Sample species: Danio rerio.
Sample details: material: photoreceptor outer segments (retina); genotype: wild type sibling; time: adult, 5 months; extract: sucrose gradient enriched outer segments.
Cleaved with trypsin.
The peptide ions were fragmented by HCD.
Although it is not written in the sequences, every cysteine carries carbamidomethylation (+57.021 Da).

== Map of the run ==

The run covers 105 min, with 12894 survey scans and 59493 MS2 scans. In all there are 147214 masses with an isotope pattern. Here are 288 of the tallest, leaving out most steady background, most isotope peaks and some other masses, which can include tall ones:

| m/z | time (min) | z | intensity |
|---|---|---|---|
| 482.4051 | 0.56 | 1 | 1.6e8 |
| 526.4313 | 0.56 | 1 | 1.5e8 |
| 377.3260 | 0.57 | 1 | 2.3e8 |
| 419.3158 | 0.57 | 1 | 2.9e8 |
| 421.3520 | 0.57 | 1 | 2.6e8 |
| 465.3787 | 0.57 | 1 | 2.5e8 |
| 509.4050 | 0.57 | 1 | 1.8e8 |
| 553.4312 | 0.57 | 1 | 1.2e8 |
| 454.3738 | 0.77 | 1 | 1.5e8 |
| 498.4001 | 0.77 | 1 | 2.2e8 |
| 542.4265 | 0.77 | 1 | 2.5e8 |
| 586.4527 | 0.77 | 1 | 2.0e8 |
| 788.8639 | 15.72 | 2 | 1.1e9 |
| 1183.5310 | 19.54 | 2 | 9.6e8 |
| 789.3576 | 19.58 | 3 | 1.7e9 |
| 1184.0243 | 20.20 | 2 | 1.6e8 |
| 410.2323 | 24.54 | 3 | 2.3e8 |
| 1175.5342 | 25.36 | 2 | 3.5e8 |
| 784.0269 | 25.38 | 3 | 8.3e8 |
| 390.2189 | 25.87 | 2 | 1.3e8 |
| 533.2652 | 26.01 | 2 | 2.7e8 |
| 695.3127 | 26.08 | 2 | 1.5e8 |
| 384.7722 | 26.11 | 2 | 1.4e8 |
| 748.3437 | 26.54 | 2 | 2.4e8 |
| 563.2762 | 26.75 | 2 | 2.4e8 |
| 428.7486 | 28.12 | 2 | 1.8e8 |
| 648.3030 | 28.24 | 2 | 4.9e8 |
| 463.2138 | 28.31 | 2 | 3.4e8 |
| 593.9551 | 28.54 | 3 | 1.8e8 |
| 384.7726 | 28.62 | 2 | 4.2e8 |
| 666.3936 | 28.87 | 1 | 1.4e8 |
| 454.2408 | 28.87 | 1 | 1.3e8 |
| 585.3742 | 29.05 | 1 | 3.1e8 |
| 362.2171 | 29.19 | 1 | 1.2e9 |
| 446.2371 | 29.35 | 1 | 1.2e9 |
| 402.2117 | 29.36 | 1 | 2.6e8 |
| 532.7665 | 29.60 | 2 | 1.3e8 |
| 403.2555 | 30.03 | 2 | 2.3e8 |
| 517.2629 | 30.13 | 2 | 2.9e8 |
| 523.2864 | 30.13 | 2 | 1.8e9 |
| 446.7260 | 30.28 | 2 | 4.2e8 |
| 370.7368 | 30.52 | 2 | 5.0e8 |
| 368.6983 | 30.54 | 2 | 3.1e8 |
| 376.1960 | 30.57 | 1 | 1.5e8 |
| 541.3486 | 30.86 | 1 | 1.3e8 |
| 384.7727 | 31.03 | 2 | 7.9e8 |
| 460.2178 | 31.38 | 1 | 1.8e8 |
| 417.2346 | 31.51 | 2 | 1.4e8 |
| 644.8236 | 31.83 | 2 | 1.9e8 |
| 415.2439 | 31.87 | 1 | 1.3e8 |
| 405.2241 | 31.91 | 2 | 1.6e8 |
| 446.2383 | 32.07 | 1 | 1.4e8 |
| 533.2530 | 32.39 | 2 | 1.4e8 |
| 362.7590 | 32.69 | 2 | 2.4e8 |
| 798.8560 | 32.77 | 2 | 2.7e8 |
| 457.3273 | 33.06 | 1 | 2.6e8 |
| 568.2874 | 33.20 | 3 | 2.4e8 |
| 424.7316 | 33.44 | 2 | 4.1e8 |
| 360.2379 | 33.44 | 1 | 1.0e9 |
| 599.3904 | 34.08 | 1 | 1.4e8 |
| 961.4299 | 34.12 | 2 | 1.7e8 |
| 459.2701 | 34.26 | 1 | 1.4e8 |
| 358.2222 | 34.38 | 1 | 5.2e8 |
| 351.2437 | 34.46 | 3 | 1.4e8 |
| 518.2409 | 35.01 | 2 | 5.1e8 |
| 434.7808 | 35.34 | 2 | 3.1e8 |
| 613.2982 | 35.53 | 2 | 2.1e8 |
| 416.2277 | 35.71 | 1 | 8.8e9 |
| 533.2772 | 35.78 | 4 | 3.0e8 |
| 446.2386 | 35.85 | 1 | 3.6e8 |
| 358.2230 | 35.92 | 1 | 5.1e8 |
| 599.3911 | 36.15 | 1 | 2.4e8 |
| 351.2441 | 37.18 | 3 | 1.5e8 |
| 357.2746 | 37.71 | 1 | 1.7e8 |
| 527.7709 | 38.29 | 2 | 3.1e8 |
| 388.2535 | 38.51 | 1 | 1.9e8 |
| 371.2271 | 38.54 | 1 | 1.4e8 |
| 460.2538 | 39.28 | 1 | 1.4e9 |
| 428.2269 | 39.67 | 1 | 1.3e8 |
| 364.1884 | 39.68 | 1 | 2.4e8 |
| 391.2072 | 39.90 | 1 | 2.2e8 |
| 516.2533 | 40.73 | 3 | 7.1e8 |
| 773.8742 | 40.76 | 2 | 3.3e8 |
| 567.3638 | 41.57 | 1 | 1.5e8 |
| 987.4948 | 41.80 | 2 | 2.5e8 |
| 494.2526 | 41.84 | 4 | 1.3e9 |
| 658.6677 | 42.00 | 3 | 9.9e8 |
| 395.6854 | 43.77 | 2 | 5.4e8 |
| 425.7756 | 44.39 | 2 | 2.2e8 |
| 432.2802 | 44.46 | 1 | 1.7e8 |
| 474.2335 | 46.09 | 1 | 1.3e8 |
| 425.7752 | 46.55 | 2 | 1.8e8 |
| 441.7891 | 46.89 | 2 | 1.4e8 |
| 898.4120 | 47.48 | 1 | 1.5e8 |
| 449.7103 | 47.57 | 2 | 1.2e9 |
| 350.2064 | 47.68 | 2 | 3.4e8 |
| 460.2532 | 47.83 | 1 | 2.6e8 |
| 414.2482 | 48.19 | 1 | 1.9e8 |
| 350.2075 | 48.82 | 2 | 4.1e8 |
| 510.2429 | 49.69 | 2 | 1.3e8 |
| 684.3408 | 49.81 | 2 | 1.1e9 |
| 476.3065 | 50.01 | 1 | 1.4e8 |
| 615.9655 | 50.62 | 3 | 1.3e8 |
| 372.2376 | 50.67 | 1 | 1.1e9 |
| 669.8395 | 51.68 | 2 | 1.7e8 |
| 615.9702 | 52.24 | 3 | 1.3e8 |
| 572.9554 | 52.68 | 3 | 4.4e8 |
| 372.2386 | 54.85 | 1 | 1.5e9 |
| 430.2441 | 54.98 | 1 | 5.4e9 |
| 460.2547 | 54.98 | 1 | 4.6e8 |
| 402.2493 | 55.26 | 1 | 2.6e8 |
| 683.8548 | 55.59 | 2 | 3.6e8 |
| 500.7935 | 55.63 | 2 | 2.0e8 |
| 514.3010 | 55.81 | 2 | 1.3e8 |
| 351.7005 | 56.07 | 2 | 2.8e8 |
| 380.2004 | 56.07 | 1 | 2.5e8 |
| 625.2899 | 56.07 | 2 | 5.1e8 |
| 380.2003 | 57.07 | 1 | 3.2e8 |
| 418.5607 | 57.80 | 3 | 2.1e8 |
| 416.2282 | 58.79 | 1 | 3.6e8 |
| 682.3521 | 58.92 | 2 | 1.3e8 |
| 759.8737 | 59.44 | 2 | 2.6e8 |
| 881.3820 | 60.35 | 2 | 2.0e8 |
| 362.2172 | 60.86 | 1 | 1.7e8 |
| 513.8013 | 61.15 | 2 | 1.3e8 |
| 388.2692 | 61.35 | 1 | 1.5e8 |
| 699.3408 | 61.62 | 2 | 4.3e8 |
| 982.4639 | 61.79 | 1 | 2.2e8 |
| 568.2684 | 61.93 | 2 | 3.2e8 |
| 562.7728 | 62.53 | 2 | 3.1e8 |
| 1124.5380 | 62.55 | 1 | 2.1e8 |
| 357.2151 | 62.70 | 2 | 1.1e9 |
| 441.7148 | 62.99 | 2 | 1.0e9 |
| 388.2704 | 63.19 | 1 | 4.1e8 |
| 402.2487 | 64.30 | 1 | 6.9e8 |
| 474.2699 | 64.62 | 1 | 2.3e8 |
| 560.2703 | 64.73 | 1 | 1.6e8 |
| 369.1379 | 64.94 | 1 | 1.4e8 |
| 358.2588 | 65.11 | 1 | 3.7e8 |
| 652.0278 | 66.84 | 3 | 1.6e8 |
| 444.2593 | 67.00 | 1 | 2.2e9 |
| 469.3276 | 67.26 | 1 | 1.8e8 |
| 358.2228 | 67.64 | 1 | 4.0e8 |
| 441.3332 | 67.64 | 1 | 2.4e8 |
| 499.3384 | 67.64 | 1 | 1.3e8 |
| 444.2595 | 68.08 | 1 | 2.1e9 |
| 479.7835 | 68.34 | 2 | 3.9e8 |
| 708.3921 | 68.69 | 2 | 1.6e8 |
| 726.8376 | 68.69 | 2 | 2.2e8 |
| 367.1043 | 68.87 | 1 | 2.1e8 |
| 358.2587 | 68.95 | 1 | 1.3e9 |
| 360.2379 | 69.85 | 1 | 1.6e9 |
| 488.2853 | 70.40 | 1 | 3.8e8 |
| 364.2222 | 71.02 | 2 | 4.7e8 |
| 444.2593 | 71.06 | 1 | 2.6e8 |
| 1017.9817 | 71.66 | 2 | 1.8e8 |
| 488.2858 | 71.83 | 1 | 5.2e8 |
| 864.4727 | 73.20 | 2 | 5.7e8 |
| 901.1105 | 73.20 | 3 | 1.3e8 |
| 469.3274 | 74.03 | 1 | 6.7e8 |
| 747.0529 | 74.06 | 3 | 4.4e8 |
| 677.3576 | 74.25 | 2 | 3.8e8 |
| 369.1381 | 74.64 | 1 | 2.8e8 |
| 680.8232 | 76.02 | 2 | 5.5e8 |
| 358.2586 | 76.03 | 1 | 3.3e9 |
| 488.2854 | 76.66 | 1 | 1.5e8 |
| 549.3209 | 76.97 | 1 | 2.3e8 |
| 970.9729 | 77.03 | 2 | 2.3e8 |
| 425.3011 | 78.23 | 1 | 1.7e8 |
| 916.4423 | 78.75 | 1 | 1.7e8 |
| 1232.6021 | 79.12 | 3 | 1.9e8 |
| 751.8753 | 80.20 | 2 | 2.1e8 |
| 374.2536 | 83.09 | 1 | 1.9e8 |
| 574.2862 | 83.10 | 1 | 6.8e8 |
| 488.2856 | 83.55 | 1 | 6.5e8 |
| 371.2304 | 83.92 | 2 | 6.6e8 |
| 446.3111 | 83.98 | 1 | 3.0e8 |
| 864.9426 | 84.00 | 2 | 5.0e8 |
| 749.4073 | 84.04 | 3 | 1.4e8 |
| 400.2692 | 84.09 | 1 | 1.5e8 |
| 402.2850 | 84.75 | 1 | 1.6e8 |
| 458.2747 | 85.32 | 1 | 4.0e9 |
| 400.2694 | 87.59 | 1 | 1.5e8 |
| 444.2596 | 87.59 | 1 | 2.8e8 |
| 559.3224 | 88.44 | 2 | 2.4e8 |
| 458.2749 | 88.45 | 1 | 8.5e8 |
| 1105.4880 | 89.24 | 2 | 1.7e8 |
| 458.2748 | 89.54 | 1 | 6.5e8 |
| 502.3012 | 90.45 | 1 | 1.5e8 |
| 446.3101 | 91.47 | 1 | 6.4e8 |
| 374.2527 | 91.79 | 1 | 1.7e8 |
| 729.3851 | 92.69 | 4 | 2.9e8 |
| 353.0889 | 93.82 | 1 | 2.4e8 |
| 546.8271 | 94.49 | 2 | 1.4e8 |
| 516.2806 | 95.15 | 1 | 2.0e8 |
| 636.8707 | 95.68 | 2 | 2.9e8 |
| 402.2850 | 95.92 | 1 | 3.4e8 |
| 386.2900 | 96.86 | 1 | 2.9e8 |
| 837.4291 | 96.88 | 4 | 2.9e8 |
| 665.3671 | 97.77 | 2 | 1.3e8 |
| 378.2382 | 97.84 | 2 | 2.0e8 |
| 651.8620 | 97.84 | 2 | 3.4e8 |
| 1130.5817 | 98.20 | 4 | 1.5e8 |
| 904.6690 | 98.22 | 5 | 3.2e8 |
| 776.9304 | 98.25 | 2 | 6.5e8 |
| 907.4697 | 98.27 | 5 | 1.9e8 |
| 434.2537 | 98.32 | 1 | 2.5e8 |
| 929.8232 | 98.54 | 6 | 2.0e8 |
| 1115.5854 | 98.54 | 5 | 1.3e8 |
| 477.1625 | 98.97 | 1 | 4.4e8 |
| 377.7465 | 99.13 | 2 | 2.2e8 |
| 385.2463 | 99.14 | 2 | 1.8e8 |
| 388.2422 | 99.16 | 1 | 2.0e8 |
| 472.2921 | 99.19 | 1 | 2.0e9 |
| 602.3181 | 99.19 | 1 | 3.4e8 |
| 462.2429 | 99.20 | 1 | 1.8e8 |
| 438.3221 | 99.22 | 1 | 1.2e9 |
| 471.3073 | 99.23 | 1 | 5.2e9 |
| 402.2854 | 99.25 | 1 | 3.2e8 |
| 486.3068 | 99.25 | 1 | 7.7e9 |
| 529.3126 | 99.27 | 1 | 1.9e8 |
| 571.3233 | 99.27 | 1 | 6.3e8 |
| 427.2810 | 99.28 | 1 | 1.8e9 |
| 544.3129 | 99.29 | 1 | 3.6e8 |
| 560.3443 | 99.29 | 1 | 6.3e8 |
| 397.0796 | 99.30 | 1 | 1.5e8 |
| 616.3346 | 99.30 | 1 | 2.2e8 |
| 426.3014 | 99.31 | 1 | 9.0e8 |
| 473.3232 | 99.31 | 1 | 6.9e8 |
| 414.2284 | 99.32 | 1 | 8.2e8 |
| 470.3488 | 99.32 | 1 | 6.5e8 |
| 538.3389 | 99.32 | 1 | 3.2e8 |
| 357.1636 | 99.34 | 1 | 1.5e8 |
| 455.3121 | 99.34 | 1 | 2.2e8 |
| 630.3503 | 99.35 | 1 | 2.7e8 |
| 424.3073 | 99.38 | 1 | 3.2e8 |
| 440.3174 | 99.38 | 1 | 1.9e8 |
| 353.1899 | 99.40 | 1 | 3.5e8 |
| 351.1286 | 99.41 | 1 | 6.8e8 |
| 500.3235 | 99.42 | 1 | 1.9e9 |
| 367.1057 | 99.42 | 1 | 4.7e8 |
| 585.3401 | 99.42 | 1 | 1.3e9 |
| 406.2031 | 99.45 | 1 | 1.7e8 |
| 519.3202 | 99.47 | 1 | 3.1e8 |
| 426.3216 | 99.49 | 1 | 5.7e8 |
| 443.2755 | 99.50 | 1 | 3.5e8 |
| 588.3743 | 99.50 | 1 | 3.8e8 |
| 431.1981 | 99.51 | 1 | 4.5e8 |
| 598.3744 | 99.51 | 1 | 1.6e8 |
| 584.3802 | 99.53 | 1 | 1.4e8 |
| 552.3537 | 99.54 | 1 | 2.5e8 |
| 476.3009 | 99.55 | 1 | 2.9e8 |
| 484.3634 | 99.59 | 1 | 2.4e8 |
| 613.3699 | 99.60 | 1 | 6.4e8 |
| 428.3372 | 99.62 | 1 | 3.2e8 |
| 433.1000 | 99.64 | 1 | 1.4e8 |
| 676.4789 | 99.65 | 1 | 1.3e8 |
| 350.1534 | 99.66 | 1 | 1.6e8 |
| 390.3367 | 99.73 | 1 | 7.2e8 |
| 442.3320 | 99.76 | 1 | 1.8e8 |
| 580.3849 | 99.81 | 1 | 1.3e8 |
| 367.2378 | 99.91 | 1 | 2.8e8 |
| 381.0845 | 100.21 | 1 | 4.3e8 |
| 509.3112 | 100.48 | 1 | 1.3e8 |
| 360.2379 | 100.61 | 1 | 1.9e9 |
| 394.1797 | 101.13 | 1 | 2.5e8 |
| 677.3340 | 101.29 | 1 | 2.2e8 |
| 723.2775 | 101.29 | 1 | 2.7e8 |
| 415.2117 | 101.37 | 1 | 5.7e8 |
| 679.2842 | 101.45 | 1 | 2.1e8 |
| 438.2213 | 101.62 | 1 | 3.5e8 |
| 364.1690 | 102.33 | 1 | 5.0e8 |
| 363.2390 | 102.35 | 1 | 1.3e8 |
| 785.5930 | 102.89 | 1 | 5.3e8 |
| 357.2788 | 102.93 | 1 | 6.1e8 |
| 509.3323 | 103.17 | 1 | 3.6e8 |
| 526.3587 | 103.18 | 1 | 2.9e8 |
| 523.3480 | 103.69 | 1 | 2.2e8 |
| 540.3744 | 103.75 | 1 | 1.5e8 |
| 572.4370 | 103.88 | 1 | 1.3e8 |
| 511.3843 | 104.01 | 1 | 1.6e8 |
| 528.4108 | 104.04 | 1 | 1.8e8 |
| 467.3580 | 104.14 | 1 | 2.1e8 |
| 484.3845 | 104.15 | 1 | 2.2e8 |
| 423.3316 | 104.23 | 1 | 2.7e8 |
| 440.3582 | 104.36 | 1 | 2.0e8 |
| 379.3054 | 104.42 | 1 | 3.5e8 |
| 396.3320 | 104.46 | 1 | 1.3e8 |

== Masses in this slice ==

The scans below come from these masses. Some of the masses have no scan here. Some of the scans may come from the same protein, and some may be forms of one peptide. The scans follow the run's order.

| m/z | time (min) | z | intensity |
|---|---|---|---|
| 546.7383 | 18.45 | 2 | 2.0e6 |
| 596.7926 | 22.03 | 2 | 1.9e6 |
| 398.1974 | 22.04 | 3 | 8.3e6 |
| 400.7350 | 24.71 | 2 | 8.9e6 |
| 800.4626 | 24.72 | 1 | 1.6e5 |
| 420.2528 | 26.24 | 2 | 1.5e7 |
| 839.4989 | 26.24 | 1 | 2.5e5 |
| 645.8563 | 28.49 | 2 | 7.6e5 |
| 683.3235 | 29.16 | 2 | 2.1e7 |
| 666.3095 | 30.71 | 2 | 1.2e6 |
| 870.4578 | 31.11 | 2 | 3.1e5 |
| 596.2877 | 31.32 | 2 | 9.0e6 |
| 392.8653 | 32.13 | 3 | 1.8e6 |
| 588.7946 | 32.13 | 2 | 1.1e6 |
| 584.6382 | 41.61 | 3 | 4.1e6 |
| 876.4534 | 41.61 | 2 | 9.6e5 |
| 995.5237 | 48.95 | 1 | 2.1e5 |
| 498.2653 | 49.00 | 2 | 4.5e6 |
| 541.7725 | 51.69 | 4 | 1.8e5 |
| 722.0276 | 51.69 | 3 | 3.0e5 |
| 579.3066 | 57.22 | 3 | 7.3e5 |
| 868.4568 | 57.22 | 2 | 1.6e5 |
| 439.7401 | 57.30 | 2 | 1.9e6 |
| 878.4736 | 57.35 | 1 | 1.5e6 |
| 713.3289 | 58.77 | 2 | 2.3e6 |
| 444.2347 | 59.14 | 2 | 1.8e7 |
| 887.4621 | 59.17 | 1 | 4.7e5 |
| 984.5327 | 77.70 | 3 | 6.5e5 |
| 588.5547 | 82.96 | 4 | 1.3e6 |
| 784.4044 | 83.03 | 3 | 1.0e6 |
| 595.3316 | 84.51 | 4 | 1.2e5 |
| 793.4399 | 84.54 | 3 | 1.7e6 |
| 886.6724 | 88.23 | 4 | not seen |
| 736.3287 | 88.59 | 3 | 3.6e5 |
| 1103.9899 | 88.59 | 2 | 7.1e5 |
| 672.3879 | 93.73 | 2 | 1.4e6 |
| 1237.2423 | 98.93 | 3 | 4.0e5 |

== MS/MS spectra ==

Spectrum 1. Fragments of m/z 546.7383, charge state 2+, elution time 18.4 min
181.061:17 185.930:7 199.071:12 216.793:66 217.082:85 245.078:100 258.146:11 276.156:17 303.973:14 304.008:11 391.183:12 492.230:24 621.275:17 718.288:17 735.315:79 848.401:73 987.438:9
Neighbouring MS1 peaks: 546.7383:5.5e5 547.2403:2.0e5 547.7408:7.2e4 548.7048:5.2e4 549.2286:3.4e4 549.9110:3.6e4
Assignments: {"276.16": "y_2", "391.18": "y_3", "492.23": "y_4", "621.28": "y_5", "735.32": "y_6", "848.40": "y_7", "245.08": "b_2", "258.15": "y_2-H2O", "718.29": "y_6-NH3", "217.08": "a_2"}
First choice: DELNETDEK
Estimated probability: 0.99
Other candidates: none found

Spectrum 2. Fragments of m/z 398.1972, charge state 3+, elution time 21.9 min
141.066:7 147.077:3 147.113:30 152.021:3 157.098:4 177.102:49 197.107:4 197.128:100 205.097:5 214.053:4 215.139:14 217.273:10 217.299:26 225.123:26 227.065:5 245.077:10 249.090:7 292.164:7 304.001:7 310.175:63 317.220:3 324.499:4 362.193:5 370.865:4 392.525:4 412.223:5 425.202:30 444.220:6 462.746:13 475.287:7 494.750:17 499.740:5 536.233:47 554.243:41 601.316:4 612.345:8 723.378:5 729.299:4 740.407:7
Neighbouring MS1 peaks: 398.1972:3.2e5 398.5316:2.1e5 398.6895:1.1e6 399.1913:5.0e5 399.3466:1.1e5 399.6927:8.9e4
Assignments: {"147.11": "y_1", "317.22": "y_3", "475.29": "y_5", "612.35": "y_6", "740.41": "y_7", "444.22": "y_8²⁺", "494.75": "y_9²⁺", "205.10": "b_2", "723.38": "y_7-NH3", "362.19": "y_7-NH3²⁺", "412.22": "y_8-CH4SO²⁺", "462.75": "y_9-CH4SO²⁺", "177.10": "a_2", "392.53": "p-NH3³⁺"}
First choice: GFTM(ox)QHASGIK
Estimated probability: 0.99
Other candidates: none found

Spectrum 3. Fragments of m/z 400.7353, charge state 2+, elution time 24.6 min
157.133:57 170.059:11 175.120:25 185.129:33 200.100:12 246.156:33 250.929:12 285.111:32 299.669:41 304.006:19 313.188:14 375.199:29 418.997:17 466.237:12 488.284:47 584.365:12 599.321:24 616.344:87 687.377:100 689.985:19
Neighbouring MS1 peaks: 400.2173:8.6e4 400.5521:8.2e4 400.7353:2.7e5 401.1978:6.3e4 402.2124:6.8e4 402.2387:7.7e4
Assignments: {"175.12": "y_1", "246.16": "y_2", "375.20": "y_3", "488.28": "y_4", "616.34": "y_5", "687.38": "y_6", "185.13": "b_2", "313.19": "b_3", "599.32": "y_5-NH3", "299.67": "y_5-H2O²⁺", "157.13": "a_2"}
First choice: IAQIEAR
Estimated probability: 0.99
Other candidates: none found

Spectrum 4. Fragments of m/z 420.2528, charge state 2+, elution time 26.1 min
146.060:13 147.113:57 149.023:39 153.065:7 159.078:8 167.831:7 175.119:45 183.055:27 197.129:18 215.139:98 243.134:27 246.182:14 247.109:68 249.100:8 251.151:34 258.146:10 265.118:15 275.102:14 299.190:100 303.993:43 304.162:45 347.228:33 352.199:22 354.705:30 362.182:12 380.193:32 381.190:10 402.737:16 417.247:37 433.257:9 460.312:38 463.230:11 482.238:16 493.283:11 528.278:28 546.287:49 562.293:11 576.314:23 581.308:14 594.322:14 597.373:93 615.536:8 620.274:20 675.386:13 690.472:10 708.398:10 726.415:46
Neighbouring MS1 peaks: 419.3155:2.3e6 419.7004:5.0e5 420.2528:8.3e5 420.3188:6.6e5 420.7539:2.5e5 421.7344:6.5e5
Assignments: {"147.11": "y_1", "246.18": "y_2", "347.23": "y_3", "460.31": "y_4", "597.37": "y_5", "299.19": "y_5²⁺", "726.42": "y_6", "243.13": "b_2", "380.19": "b_3", "594.32": "b_5", "708.40": "y_6-H2O", "354.71": "y_6-H2O²⁺", "362.18": "b_3-H2O", "576.31": "b_5-H2O", "675.39": "b_6-H2O", "215.14": "a_2", "352.20": "a_3", "251.15": "internal HL"}
First choice: LEHLTVK
Estimated probability: 0.99
Other candidates: none found

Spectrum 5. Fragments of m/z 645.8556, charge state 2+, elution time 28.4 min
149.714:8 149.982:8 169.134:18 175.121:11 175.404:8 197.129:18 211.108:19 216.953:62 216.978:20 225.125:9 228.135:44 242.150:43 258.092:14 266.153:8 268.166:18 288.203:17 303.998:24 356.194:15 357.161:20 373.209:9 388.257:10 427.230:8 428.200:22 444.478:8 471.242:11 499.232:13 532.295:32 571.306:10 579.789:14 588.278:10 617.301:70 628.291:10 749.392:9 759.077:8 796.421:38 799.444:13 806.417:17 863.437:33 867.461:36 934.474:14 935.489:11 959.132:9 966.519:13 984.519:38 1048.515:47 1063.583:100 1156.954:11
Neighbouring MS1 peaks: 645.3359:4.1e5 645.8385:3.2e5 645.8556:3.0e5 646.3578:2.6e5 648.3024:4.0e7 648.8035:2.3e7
Assignments: {"373.21": "y_3", "571.31": "y_5", "796.42": "y_7", "867.46": "y_8", "966.52": "y_9", "1063.58": "y_10", "532.30": "y_10²⁺", "228.14": "b_2", "211.11": "b_2-NH3", "799.44": "b_8-H2O", "268.17": "internal PVA"}
First choice: VQPVAPQPTPEK
Estimated probability: 0.99
Other candidates: none found

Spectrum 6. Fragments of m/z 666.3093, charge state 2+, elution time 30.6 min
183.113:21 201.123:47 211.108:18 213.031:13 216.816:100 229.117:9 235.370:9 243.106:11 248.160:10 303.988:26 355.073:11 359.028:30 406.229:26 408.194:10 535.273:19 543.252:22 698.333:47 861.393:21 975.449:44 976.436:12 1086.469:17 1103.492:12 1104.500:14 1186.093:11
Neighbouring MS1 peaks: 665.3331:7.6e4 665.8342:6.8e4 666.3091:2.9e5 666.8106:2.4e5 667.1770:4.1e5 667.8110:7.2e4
Assignments: {"248.16": "y_2", "406.23": "y_4", "535.27": "y_5", "698.33": "y_6", "861.39": "y_7", "975.45": "y_8", "1103.49": "y_9", "229.12": "b_2", "1086.47": "y_9-NH3", "543.25": "y_9-H2O²⁺", "211.11": "b_2-H2O", "201.12": "a_2", "243.11": "internal QN", "1104.50": "y_9+i"}
First choice: EVQNYYESATK
Estimated probability: 0.99
Other candidates: none found

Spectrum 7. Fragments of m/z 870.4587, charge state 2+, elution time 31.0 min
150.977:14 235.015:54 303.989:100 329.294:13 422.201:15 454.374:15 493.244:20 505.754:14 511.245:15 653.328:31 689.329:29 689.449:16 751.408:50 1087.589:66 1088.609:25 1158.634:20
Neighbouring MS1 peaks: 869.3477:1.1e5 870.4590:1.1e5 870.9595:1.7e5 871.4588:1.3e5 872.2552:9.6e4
Assignments: {"751.41": "y_7", "1087.59": "y_11", "1158.63": "y_12", "511.25": "b_6", "653.33": "b_8", "422.20": "b_5-H2O", "493.24": "b_6-H2O"}
First choice: EPAAAAAAPAPAPPPANQK
Estimated probability: 0.60
Other candidates: none found

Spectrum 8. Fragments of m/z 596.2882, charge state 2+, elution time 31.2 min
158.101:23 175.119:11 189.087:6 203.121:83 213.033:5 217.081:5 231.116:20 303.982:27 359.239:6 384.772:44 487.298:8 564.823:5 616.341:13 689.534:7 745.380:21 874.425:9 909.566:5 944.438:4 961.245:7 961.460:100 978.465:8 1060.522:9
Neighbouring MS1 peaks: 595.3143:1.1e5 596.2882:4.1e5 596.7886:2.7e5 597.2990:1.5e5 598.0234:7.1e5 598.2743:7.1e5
Assignments: {"175.12": "y_1", "359.24": "y_3", "487.30": "y_4", "616.34": "y_5", "745.38": "y_6", "874.43": "y_7", "961.46": "y_8", "1060.52": "y_9", "231.12": "b_2", "944.44": "y_8-NH3", "203.12": "a_2", "189.09": "internal SE-CO", "217.08": "internal SE"}
First choice: MVSEEEQALR
Estimated probability: 0.99
Other candidates: none found

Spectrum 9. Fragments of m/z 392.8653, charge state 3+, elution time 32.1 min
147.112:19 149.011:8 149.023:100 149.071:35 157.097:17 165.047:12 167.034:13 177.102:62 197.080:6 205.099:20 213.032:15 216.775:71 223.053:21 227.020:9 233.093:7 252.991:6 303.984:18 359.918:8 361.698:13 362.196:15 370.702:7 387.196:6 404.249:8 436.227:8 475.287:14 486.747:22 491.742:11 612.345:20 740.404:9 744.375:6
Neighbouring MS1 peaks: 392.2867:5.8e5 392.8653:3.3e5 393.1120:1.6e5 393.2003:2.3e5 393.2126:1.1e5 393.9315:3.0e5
Compared with scan 2, this peptide measures about 16.00 Da lighter. The peaks in common include that scan's b_2, y_1, y_5, y_6 and y_7. Shifted by that mass, divided by the ion's charge: scan 2's y_8²⁺ to 436.23, y_9²⁺ to 486.75.
Assignments: {"147.11": "y_1", "404.25": "y_4", "475.29": "y_5", "612.35": "y_6", "740.40": "y_7", "370.70": "y_7²⁺", "436.23": "y_8²⁺", "486.75": "y_9²⁺", "205.10": "b_2", "361.70": "y_7-H2O²⁺", "362.20": "y_7-NH3²⁺", "177.10": "a_2"}
First choice: GFTMQHASGIK
Estimated probability: 0.99
Other candidates: none found

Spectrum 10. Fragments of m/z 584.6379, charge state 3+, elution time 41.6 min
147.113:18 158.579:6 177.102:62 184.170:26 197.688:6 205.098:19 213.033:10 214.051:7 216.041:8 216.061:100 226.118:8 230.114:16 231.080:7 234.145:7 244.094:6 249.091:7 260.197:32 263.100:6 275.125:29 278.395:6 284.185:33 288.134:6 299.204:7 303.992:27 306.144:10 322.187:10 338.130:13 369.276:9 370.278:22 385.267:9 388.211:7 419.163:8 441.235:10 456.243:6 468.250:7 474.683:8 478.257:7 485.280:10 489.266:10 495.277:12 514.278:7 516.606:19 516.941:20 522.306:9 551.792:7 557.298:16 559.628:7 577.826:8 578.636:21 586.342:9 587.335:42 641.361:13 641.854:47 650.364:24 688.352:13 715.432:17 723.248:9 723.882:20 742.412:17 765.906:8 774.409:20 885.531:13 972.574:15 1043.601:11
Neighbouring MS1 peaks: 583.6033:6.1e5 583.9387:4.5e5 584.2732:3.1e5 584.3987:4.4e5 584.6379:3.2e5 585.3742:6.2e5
Assignments: {"147.11": "y_1", "260.20": "y_2", "587.34": "y_5", "715.43": "y_6", "885.53": "y_8", "972.57": "y_9", "1043.60": "y_10", "522.31": "y_10²⁺", "586.34": "y_11²⁺", "650.36": "y_12²⁺", "723.88": "y_13²⁺", "774.41": "y_14²⁺", "516.61": "y_14³⁺", "205.10": "b_2", "306.14": "b_3", "577.83": "y_11-NH3²⁺", "641.36": "y_12-H2O²⁺", "641.85": "y_12-NH3²⁺", "742.41": "y_14-CH4SO²⁺", "765.91": "y_14-NH3²⁺", "288.13": "b_3-H2O", "177.10": "a_2", "578.64": "p-H2O³⁺", "231.08": "internal TM(ox)-H2O", "249.09": "internal TM(ox)", "441.24": "internal PTEL", "456.24": "internal KPTE", "516.94": "y_14³⁺+i"}
First choice: GFTM(ox)QQASGIKPTELK
Estimated probability: 0.99
Other candidates: none found

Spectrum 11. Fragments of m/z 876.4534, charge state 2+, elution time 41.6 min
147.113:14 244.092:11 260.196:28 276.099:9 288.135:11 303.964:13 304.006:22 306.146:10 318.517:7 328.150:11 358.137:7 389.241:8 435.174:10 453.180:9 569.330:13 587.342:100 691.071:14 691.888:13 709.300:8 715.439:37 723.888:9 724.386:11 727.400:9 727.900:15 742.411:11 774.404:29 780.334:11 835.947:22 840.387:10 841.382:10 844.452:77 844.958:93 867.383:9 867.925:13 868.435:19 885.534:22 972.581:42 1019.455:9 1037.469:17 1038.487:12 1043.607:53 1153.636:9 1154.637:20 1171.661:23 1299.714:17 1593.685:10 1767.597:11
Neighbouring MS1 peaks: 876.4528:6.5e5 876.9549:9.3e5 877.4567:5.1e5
The same neutral mass as scan 10, at another charge and at about the same time. The peaks in common include scan 10's y_2, y_5, y_6, y_8, y_9, y_10, y_13²⁺ and y_14²⁺.
Assignments: {"147.11": "y_1", "260.20": "y_2", "389.24": "y_3", "587.34": "y_5", "715.44": "y_6", "885.53": "y_8", "972.58": "y_9", "1043.61": "y_10", "1171.66": "y_11", "1299.71": "y_12", "723.89": "y_13²⁺", "774.40": "y_14²⁺", "306.15": "b_3", "453.18": "b_4", "709.30": "b_6", "780.33": "b_7", "867.38": "b_8", "1037.47": "b_10", "569.33": "y_5-H2O", "1153.64": "y_11-H2O", "1154.64": "y_11-NH3", "691.89": "y_13-CH4SO²⁺", "742.41": "y_14-CH4SO²⁺", "288.14": "b_3-H2O", "435.17": "b_4-H2O", "1019.46": "b_10-H2O", "844.45": "p-CH4SO²⁺", "867.93": "p-NH3²⁺", "276.10": "internal M(ox)Q", "328.15": "internal PTE", "724.39": "y_13²⁺+i", "844.96": "p-CH4SO²⁺+i"}
First choice: GFTM(ox)QQASGIKPTELK
Estimated probability: 0.99
Other candidates: none found

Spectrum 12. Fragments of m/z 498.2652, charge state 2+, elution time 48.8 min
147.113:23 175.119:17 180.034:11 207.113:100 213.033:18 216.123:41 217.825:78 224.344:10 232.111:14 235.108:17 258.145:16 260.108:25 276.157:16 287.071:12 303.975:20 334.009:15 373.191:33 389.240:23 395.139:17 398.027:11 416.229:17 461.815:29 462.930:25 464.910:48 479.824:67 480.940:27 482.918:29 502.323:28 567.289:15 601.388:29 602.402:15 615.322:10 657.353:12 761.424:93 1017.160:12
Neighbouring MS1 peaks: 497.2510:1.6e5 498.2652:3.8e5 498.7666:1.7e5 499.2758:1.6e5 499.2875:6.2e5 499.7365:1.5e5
Assignments: {"147.11": "y_1", "276.16": "y_2", "389.24": "y_3", "502.32": "y_4", "601.39": "y_5", "761.42": "y_6", "235.11": "b_2", "395.14": "b_3", "258.15": "y_2-H2O", "207.11": "a_2", "373.19": "internal CVI"}
First choice: AYCVILEK
Estimated probability: 0.99
Other candidates: none found

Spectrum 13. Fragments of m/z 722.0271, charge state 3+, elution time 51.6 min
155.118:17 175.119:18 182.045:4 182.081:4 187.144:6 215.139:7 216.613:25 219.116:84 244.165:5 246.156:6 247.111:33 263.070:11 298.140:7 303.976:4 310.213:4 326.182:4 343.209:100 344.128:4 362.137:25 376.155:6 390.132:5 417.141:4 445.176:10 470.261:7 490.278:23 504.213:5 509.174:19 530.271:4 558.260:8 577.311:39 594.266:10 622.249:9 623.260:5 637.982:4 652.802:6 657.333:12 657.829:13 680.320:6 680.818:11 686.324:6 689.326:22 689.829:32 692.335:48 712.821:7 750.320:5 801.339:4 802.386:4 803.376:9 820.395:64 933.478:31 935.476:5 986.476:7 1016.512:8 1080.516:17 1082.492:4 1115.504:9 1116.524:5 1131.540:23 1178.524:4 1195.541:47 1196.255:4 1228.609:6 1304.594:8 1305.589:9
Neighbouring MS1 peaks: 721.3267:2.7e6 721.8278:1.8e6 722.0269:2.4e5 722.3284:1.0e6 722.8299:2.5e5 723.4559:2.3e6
Assignments: {"175.12": "y_1", "246.16": "y_2", "343.21": "y_3", "490.28": "y_4", "577.31": "y_5", "692.34": "y_6", "820.40": "y_7", "933.48": "y_8", "1080.52": "y_9", "1195.54": "y_10", "326.18": "y_3-NH3", "802.39": "y_7-H2O", "803.38": "y_7-NH3", "1016.51": "y_9-CH4SO", "1131.54": "y_10-CH4SO", "1178.52": "y_10-NH3", "263.07": "internal DM(ox)", "362.14": "internal VDM(ox)", "376.16": "internal DM(ox)L", "504.21": "internal DM(ox)LQ"}
First choice: HTELKKMVDM(ox)LQDSFPAR selected as M+2
Estimated probability: 0.90
Other candidates: none found

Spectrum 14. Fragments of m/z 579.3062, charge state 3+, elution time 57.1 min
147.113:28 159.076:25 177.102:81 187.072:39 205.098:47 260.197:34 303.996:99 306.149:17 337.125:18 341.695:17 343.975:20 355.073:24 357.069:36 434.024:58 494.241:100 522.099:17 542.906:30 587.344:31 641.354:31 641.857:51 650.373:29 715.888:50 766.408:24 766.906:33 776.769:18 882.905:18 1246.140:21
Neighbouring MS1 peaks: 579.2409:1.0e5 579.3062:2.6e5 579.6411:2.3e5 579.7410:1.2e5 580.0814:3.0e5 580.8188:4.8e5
Compared with scan 10, this peptide measures about 16.00 Da lighter. Recurring here: that scan's b_2, b_3, y_1, y_2, y_5 and y_12²⁺. Moved by the same mass, divided by the ion's charge: that scan's y_13²⁺ to 715.89, y_14²⁺ to 766.41.
Assignments: {"147.11": "y_1", "260.20": "y_2", "587.34": "y_5", "650.37": "y_12²⁺", "715.89": "y_13²⁺", "766.41": "y_14²⁺", "205.10": "b_2", "306.15": "b_3", "641.35": "y_12-H2O²⁺", "641.86": "y_12-NH3²⁺", "177.10": "a_2", "159.08": "internal AS", "766.91": "y_14²⁺+i"}
First choice: GFTMQQASGIKPTELK
Estimated probability: 0.90
Other candidates: none found

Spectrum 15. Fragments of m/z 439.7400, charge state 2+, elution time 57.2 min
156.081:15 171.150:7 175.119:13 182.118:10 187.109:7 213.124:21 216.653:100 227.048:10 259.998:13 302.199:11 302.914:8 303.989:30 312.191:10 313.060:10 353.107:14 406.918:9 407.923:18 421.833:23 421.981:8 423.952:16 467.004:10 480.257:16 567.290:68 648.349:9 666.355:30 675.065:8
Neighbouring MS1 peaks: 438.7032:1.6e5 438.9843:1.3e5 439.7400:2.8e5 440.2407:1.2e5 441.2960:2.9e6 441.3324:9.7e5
Assignments: {"175.12": "y_1", "480.26": "y_4", "567.29": "y_5", "666.36": "y_6", "213.12": "b_2", "312.19": "b_3", "648.35": "y_6-H2O"}
First choice: (ac)-AVVSGTFR
Estimated probability: 0.99
Other candidates: none found

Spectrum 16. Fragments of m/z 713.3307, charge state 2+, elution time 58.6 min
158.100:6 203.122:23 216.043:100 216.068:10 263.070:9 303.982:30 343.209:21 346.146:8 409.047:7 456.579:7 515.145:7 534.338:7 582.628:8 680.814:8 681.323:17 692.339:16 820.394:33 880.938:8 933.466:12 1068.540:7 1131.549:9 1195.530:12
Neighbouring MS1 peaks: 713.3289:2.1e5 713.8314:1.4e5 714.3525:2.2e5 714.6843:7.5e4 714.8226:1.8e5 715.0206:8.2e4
Assignments: {"343.21": "y_3", "692.34": "y_6", "820.39": "y_7", "933.47": "y_8", "1195.53": "y_10", "346.15": "b_3", "1131.55": "y_10-CH4SO", "203.12": "a_2"}
First choice: MVDM(ox)LQDSFPAR
Estimated probability: 0.98
Other candidates: none found

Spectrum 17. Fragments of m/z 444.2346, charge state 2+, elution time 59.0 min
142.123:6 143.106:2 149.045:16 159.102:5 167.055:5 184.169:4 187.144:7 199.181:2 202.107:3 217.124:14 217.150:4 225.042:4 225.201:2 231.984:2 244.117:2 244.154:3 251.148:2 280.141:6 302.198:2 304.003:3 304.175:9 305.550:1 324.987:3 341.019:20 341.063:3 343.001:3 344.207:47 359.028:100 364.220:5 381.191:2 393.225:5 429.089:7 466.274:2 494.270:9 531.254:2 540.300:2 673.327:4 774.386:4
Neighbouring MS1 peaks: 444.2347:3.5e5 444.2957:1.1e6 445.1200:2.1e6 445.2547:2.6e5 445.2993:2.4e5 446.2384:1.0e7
Assignments: {"531.25": "y_4", "673.33": "y_6", "774.39": "y_7", "494.27": "b_5", "187.14": "a_2", "466.27": "a_5"}
First choice: ITAAHLFD
Estimated probability: 0.90
Other candidates: none found

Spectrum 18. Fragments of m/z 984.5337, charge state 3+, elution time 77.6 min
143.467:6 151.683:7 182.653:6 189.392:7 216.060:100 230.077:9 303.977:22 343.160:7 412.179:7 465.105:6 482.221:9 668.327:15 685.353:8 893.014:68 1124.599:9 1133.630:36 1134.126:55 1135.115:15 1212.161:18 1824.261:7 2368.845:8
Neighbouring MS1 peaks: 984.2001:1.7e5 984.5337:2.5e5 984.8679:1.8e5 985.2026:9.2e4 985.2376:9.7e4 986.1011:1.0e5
Assignments: {"1124.60": "y_10", "893.01": "y_17²⁺", "1133.63": "y_22²⁺", "230.08": "b_2", "343.16": "b_3", "685.35": "b_7", "412.18": "b_4-H2O", "668.33": "b_7-NH3", "482.22": "internal PATPD", "1134.13": "y_22²⁺+i"}
First choice: DNLSVGVPATPDPPAPVAKPEPVVVEEVK selected as M+1
Estimated probability: 0.60
Other candidates: none found

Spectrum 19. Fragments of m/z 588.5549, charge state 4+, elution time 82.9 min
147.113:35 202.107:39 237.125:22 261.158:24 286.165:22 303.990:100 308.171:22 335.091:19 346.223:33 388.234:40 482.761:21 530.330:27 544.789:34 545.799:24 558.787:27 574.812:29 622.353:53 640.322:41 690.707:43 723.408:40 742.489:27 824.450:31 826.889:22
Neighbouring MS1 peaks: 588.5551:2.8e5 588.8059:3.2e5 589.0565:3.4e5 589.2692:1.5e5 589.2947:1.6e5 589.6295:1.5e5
Assignments: {"147.11": "y_1", "622.35": "y_5", "723.41": "y_6", "824.45": "y_7", "308.17": "b_3", "558.79": "b_9²⁺", "640.32": "b_10²⁺"}
First choice: AVHFIHQPWYFTTTYNVVK
Estimated probability: 0.90
Other candidates: none found

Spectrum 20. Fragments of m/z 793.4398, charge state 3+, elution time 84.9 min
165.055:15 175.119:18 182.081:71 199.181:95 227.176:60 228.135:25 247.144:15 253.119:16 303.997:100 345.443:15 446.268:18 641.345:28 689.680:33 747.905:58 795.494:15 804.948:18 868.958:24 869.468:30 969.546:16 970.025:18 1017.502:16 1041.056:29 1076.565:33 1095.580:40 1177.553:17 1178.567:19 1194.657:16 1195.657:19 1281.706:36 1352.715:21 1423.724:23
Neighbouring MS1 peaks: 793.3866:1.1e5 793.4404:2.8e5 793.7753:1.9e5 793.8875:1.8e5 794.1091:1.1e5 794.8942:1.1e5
Assignments: {"175.12": "y_1", "446.27": "y_4", "795.49": "y_7", "1095.58": "y_10", "1194.66": "y_11", "1281.71": "y_12", "641.35": "y_12²⁺", "1352.72": "y_13", "747.91": "y_15²⁺", "868.96": "y_17²⁺", "1041.06": "y_21²⁺", "1076.57": "y_22²⁺", "227.18": "b_2", "199.18": "a_2", "1195.66": "y_11+i"}
First choice: ILAGSTVEIAAASVGDQHLVTAVR
Estimated probability: 0.90
Other candidates: none found

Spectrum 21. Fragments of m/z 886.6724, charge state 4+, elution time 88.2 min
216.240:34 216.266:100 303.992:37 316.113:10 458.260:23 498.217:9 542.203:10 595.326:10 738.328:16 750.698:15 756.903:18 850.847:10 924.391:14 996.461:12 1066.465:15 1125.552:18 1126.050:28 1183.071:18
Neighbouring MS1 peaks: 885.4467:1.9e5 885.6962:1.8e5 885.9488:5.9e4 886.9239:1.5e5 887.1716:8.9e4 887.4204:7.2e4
Assignments: {"458.26": "y_4", "595.33": "y_5", "1125.55": "y_21²⁺", "750.70": "y_21³⁺", "1183.07": "y_22²⁺", "316.11": "b_3", "542.20": "b_5", "738.33": "b_7", "924.39": "b_9", "1066.47": "b_11", "1126.05": "y_21²⁺+i"}
First choice: AEDPEPVGEAAIDPADLN(deam)TAEQDQLSSALHPVDK
Estimated probability: 0.60
Other candidates: AEDPEPVGEAAIDPADLNTAEQDQ(deam)LSSALHPVDK - 0.15; AEDPEPVGEAAIDPADLNTAEQ(deam)DQLSSALHPVDK - 0.15

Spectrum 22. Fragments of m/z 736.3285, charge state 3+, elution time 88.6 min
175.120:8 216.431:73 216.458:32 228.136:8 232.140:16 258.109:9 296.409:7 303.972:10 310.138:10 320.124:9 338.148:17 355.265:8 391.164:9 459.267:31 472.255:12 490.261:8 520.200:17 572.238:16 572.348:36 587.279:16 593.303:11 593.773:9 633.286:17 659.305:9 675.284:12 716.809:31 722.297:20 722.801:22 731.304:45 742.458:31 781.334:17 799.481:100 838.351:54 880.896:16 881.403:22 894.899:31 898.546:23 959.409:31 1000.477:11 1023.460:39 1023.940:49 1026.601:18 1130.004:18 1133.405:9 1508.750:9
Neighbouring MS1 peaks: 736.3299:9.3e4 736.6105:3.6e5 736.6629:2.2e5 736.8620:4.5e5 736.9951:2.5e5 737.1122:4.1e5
Assignments: {"175.12": "y_1", "232.14": "y_2", "675.28": "y_6", "338.15": "y_6²⁺", "731.30": "y_14²⁺", "320.12": "b_3", "391.16": "b_4", "520.20": "b_5", "633.29": "b_6", "722.30": "y_14-H2O²⁺", "722.80": "y_14-NH3²⁺"}
First choice: DFGAEILPPDFDGTGPACDGR
Estimated probability: 0.90
Other candidates: none found

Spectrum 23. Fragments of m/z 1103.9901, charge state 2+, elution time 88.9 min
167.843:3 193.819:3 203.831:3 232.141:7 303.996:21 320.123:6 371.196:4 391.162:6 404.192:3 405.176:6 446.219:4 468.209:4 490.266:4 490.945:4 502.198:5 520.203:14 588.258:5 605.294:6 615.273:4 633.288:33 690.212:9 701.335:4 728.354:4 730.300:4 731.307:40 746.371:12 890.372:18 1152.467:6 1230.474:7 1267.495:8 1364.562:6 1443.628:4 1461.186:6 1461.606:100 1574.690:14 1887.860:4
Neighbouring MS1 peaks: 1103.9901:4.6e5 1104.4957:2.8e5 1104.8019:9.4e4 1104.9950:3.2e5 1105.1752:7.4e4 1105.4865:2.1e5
Same neutral mass as scan 22, at another charge and at about the same time. The peaks in common include scan 22's b_3, b_4, b_5, b_6, y_2 and y_14²⁺.
Assignments: {"232.14": "y_2", "890.37": "y_9", "1152.47": "y_11", "1267.50": "y_12", "1364.56": "y_13", "1461.61": "y_14", "731.31": "y_14²⁺", "1574.69": "y_15", "1887.86": "y_18", "320.12": "b_3", "391.16": "b_4", "520.20": "b_5", "633.29": "b_6", "746.37": "b_7", "502.20": "b_5-H2O", "615.27": "b_6-H2O", "728.35": "b_7-H2O", "605.29": "a_6", "405.18": "internal FGAE"}
First choice: DFGAEILPPDFDGTGPACDGR
Estimated probability: 0.99
Other candidates: none found

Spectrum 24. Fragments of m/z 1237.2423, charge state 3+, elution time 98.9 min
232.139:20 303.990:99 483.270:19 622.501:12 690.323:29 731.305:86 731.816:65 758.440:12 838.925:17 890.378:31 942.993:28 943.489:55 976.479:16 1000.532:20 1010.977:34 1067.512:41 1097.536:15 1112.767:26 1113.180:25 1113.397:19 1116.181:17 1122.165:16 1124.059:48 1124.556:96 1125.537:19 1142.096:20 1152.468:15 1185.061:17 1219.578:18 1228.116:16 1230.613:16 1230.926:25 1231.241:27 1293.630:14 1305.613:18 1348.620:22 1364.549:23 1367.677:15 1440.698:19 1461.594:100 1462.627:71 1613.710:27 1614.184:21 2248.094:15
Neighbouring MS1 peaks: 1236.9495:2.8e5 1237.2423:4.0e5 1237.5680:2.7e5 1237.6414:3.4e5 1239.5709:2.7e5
Assignments: {"232.14": "y_2", "890.38": "y_9", "1152.47": "y_11", "1364.55": "y_13", "1461.59": "y_14", "731.31": "y_14²⁺", "1348.62": "y_25²⁺", "483.27": "b_4", "1010.98": "b_18²⁺", "1067.51": "b_19²⁺", "1124.06": "b_20²⁺", "1124.56": "b_20²⁺+i"}
First choice: VFVHGDELDGYLRDFGAEILPPDFDGTGPACDGR selected as M+2
Estimated probability: 0.90
Other candidates: none found

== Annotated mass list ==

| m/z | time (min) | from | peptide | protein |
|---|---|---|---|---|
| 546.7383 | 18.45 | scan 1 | DELNETDEK | rlbp1b |
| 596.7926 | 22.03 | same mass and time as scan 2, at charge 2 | GFTM(ox)QHASGIK | a variant or close relative of rlbp1b |
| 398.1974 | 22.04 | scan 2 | GFTM(ox)QHASGIK | a variant or close relative of rlbp1b |
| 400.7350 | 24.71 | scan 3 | IAQIEAR | mgarpb |
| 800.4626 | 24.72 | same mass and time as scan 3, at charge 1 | IAQIEAR | mgarpb |
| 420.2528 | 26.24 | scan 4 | LEHLTVK | rlbp1b |
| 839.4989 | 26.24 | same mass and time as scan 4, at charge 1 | LEHLTVK | rlbp1b |
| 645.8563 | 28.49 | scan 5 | VQPVAPQPTPEK | jpt2 |
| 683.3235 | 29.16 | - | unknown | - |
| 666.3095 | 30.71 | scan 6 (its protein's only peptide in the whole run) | EVQNYYESATK | tspan2a (rests on one peptide) |
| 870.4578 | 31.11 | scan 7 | EPAAAAAAPAPAPPPANQK (uncertain) | jpt2, if the peptide is right |
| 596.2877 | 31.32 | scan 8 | MVSEEEQALR | rlbp1b |
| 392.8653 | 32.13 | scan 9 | GFTMQHASGIK | a variant or close relative of rlbp1b |
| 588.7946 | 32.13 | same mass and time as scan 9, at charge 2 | GFTMQHASGIK | a variant or close relative of rlbp1b |
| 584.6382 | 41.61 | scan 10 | GFTM(ox)QQASGIKPTELK | rlbp1b |
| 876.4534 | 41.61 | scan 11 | GFTM(ox)QQASGIKPTELK | rlbp1b |
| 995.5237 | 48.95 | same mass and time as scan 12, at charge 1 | AYCVILEK | rlbp1b |
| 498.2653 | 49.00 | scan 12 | AYCVILEK | rlbp1b |
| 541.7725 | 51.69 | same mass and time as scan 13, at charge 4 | HTELKKMVDM(ox)LQDSFPAR selected as M+2 | a variant or close relative of rlbp1b |
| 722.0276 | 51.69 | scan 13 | HTELKKMVDM(ox)LQDSFPAR selected as M+2 | a variant or close relative of rlbp1b |
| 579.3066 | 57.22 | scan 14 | GFTMQQASGIKPTELK | rlbp1b |
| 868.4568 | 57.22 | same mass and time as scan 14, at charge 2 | GFTMQQASGIKPTELK | rlbp1b |
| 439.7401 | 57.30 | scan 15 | (ac)-AVVSGTFR | rlbp1b |
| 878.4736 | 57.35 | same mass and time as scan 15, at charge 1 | (ac)-AVVSGTFR | rlbp1b |
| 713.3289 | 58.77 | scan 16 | MVDM(ox)LQDSFPAR | rlbp1b |
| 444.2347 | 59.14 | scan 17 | ITAAHLFD | rlbp1b |
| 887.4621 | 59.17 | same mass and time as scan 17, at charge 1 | ITAAHLFD | rlbp1b |
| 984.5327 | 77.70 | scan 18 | DNLSVGVPATPDPPAPVAKPEPVVVEEVK selected as M+1 (uncertain) | jpt2, if the peptide is right |
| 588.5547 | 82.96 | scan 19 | AVHFIHQPWYFTTTYNVVK | rlbp1b |
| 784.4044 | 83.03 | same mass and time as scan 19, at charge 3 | AVHFIHQPWYFTTTYNVVK | rlbp1b |
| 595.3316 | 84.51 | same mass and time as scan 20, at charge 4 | ILAGSTVEIAAASVGDQHLVTAVR | mgarpb |
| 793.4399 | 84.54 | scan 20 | ILAGSTVEIAAASVGDQHLVTAVR | mgarpb |
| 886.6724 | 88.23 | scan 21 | AEDPEPVGEAAIDPADLN(deam)TAEQDQLSSALHPVDK (uncertain) | mgarpb |
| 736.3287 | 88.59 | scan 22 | DFGAEILPPDFDGTGPACDGR | a variant or close relative of rlbp1b |
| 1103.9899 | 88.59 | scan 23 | DFGAEILPPDFDGTGPACDGR | a variant or close relative of rlbp1b |
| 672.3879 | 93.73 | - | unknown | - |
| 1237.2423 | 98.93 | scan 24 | VFVHGDELDGYLRDFGAEILPPDFDGTGPACDGR selected as M+2 | a variant or close relative of rlbp1b |

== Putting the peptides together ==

- Scans 1, 2, 4, 8, 9, 10, 11, 12, 13, 14, 15, 16, 17, 19, 22, 23 and 24: 13 peptides of Cellular retinaldehyde-binding protein b (rlbp1b, Q6P027) or of its close relatives.
- Scans 3, 20 and 21: 3 peptides of Uncharacterized protein mgarpb (mgarpb, A0A8M1RSA4). These scans cover residues 77-83, 190-213 and 234-267 of its 405 residues.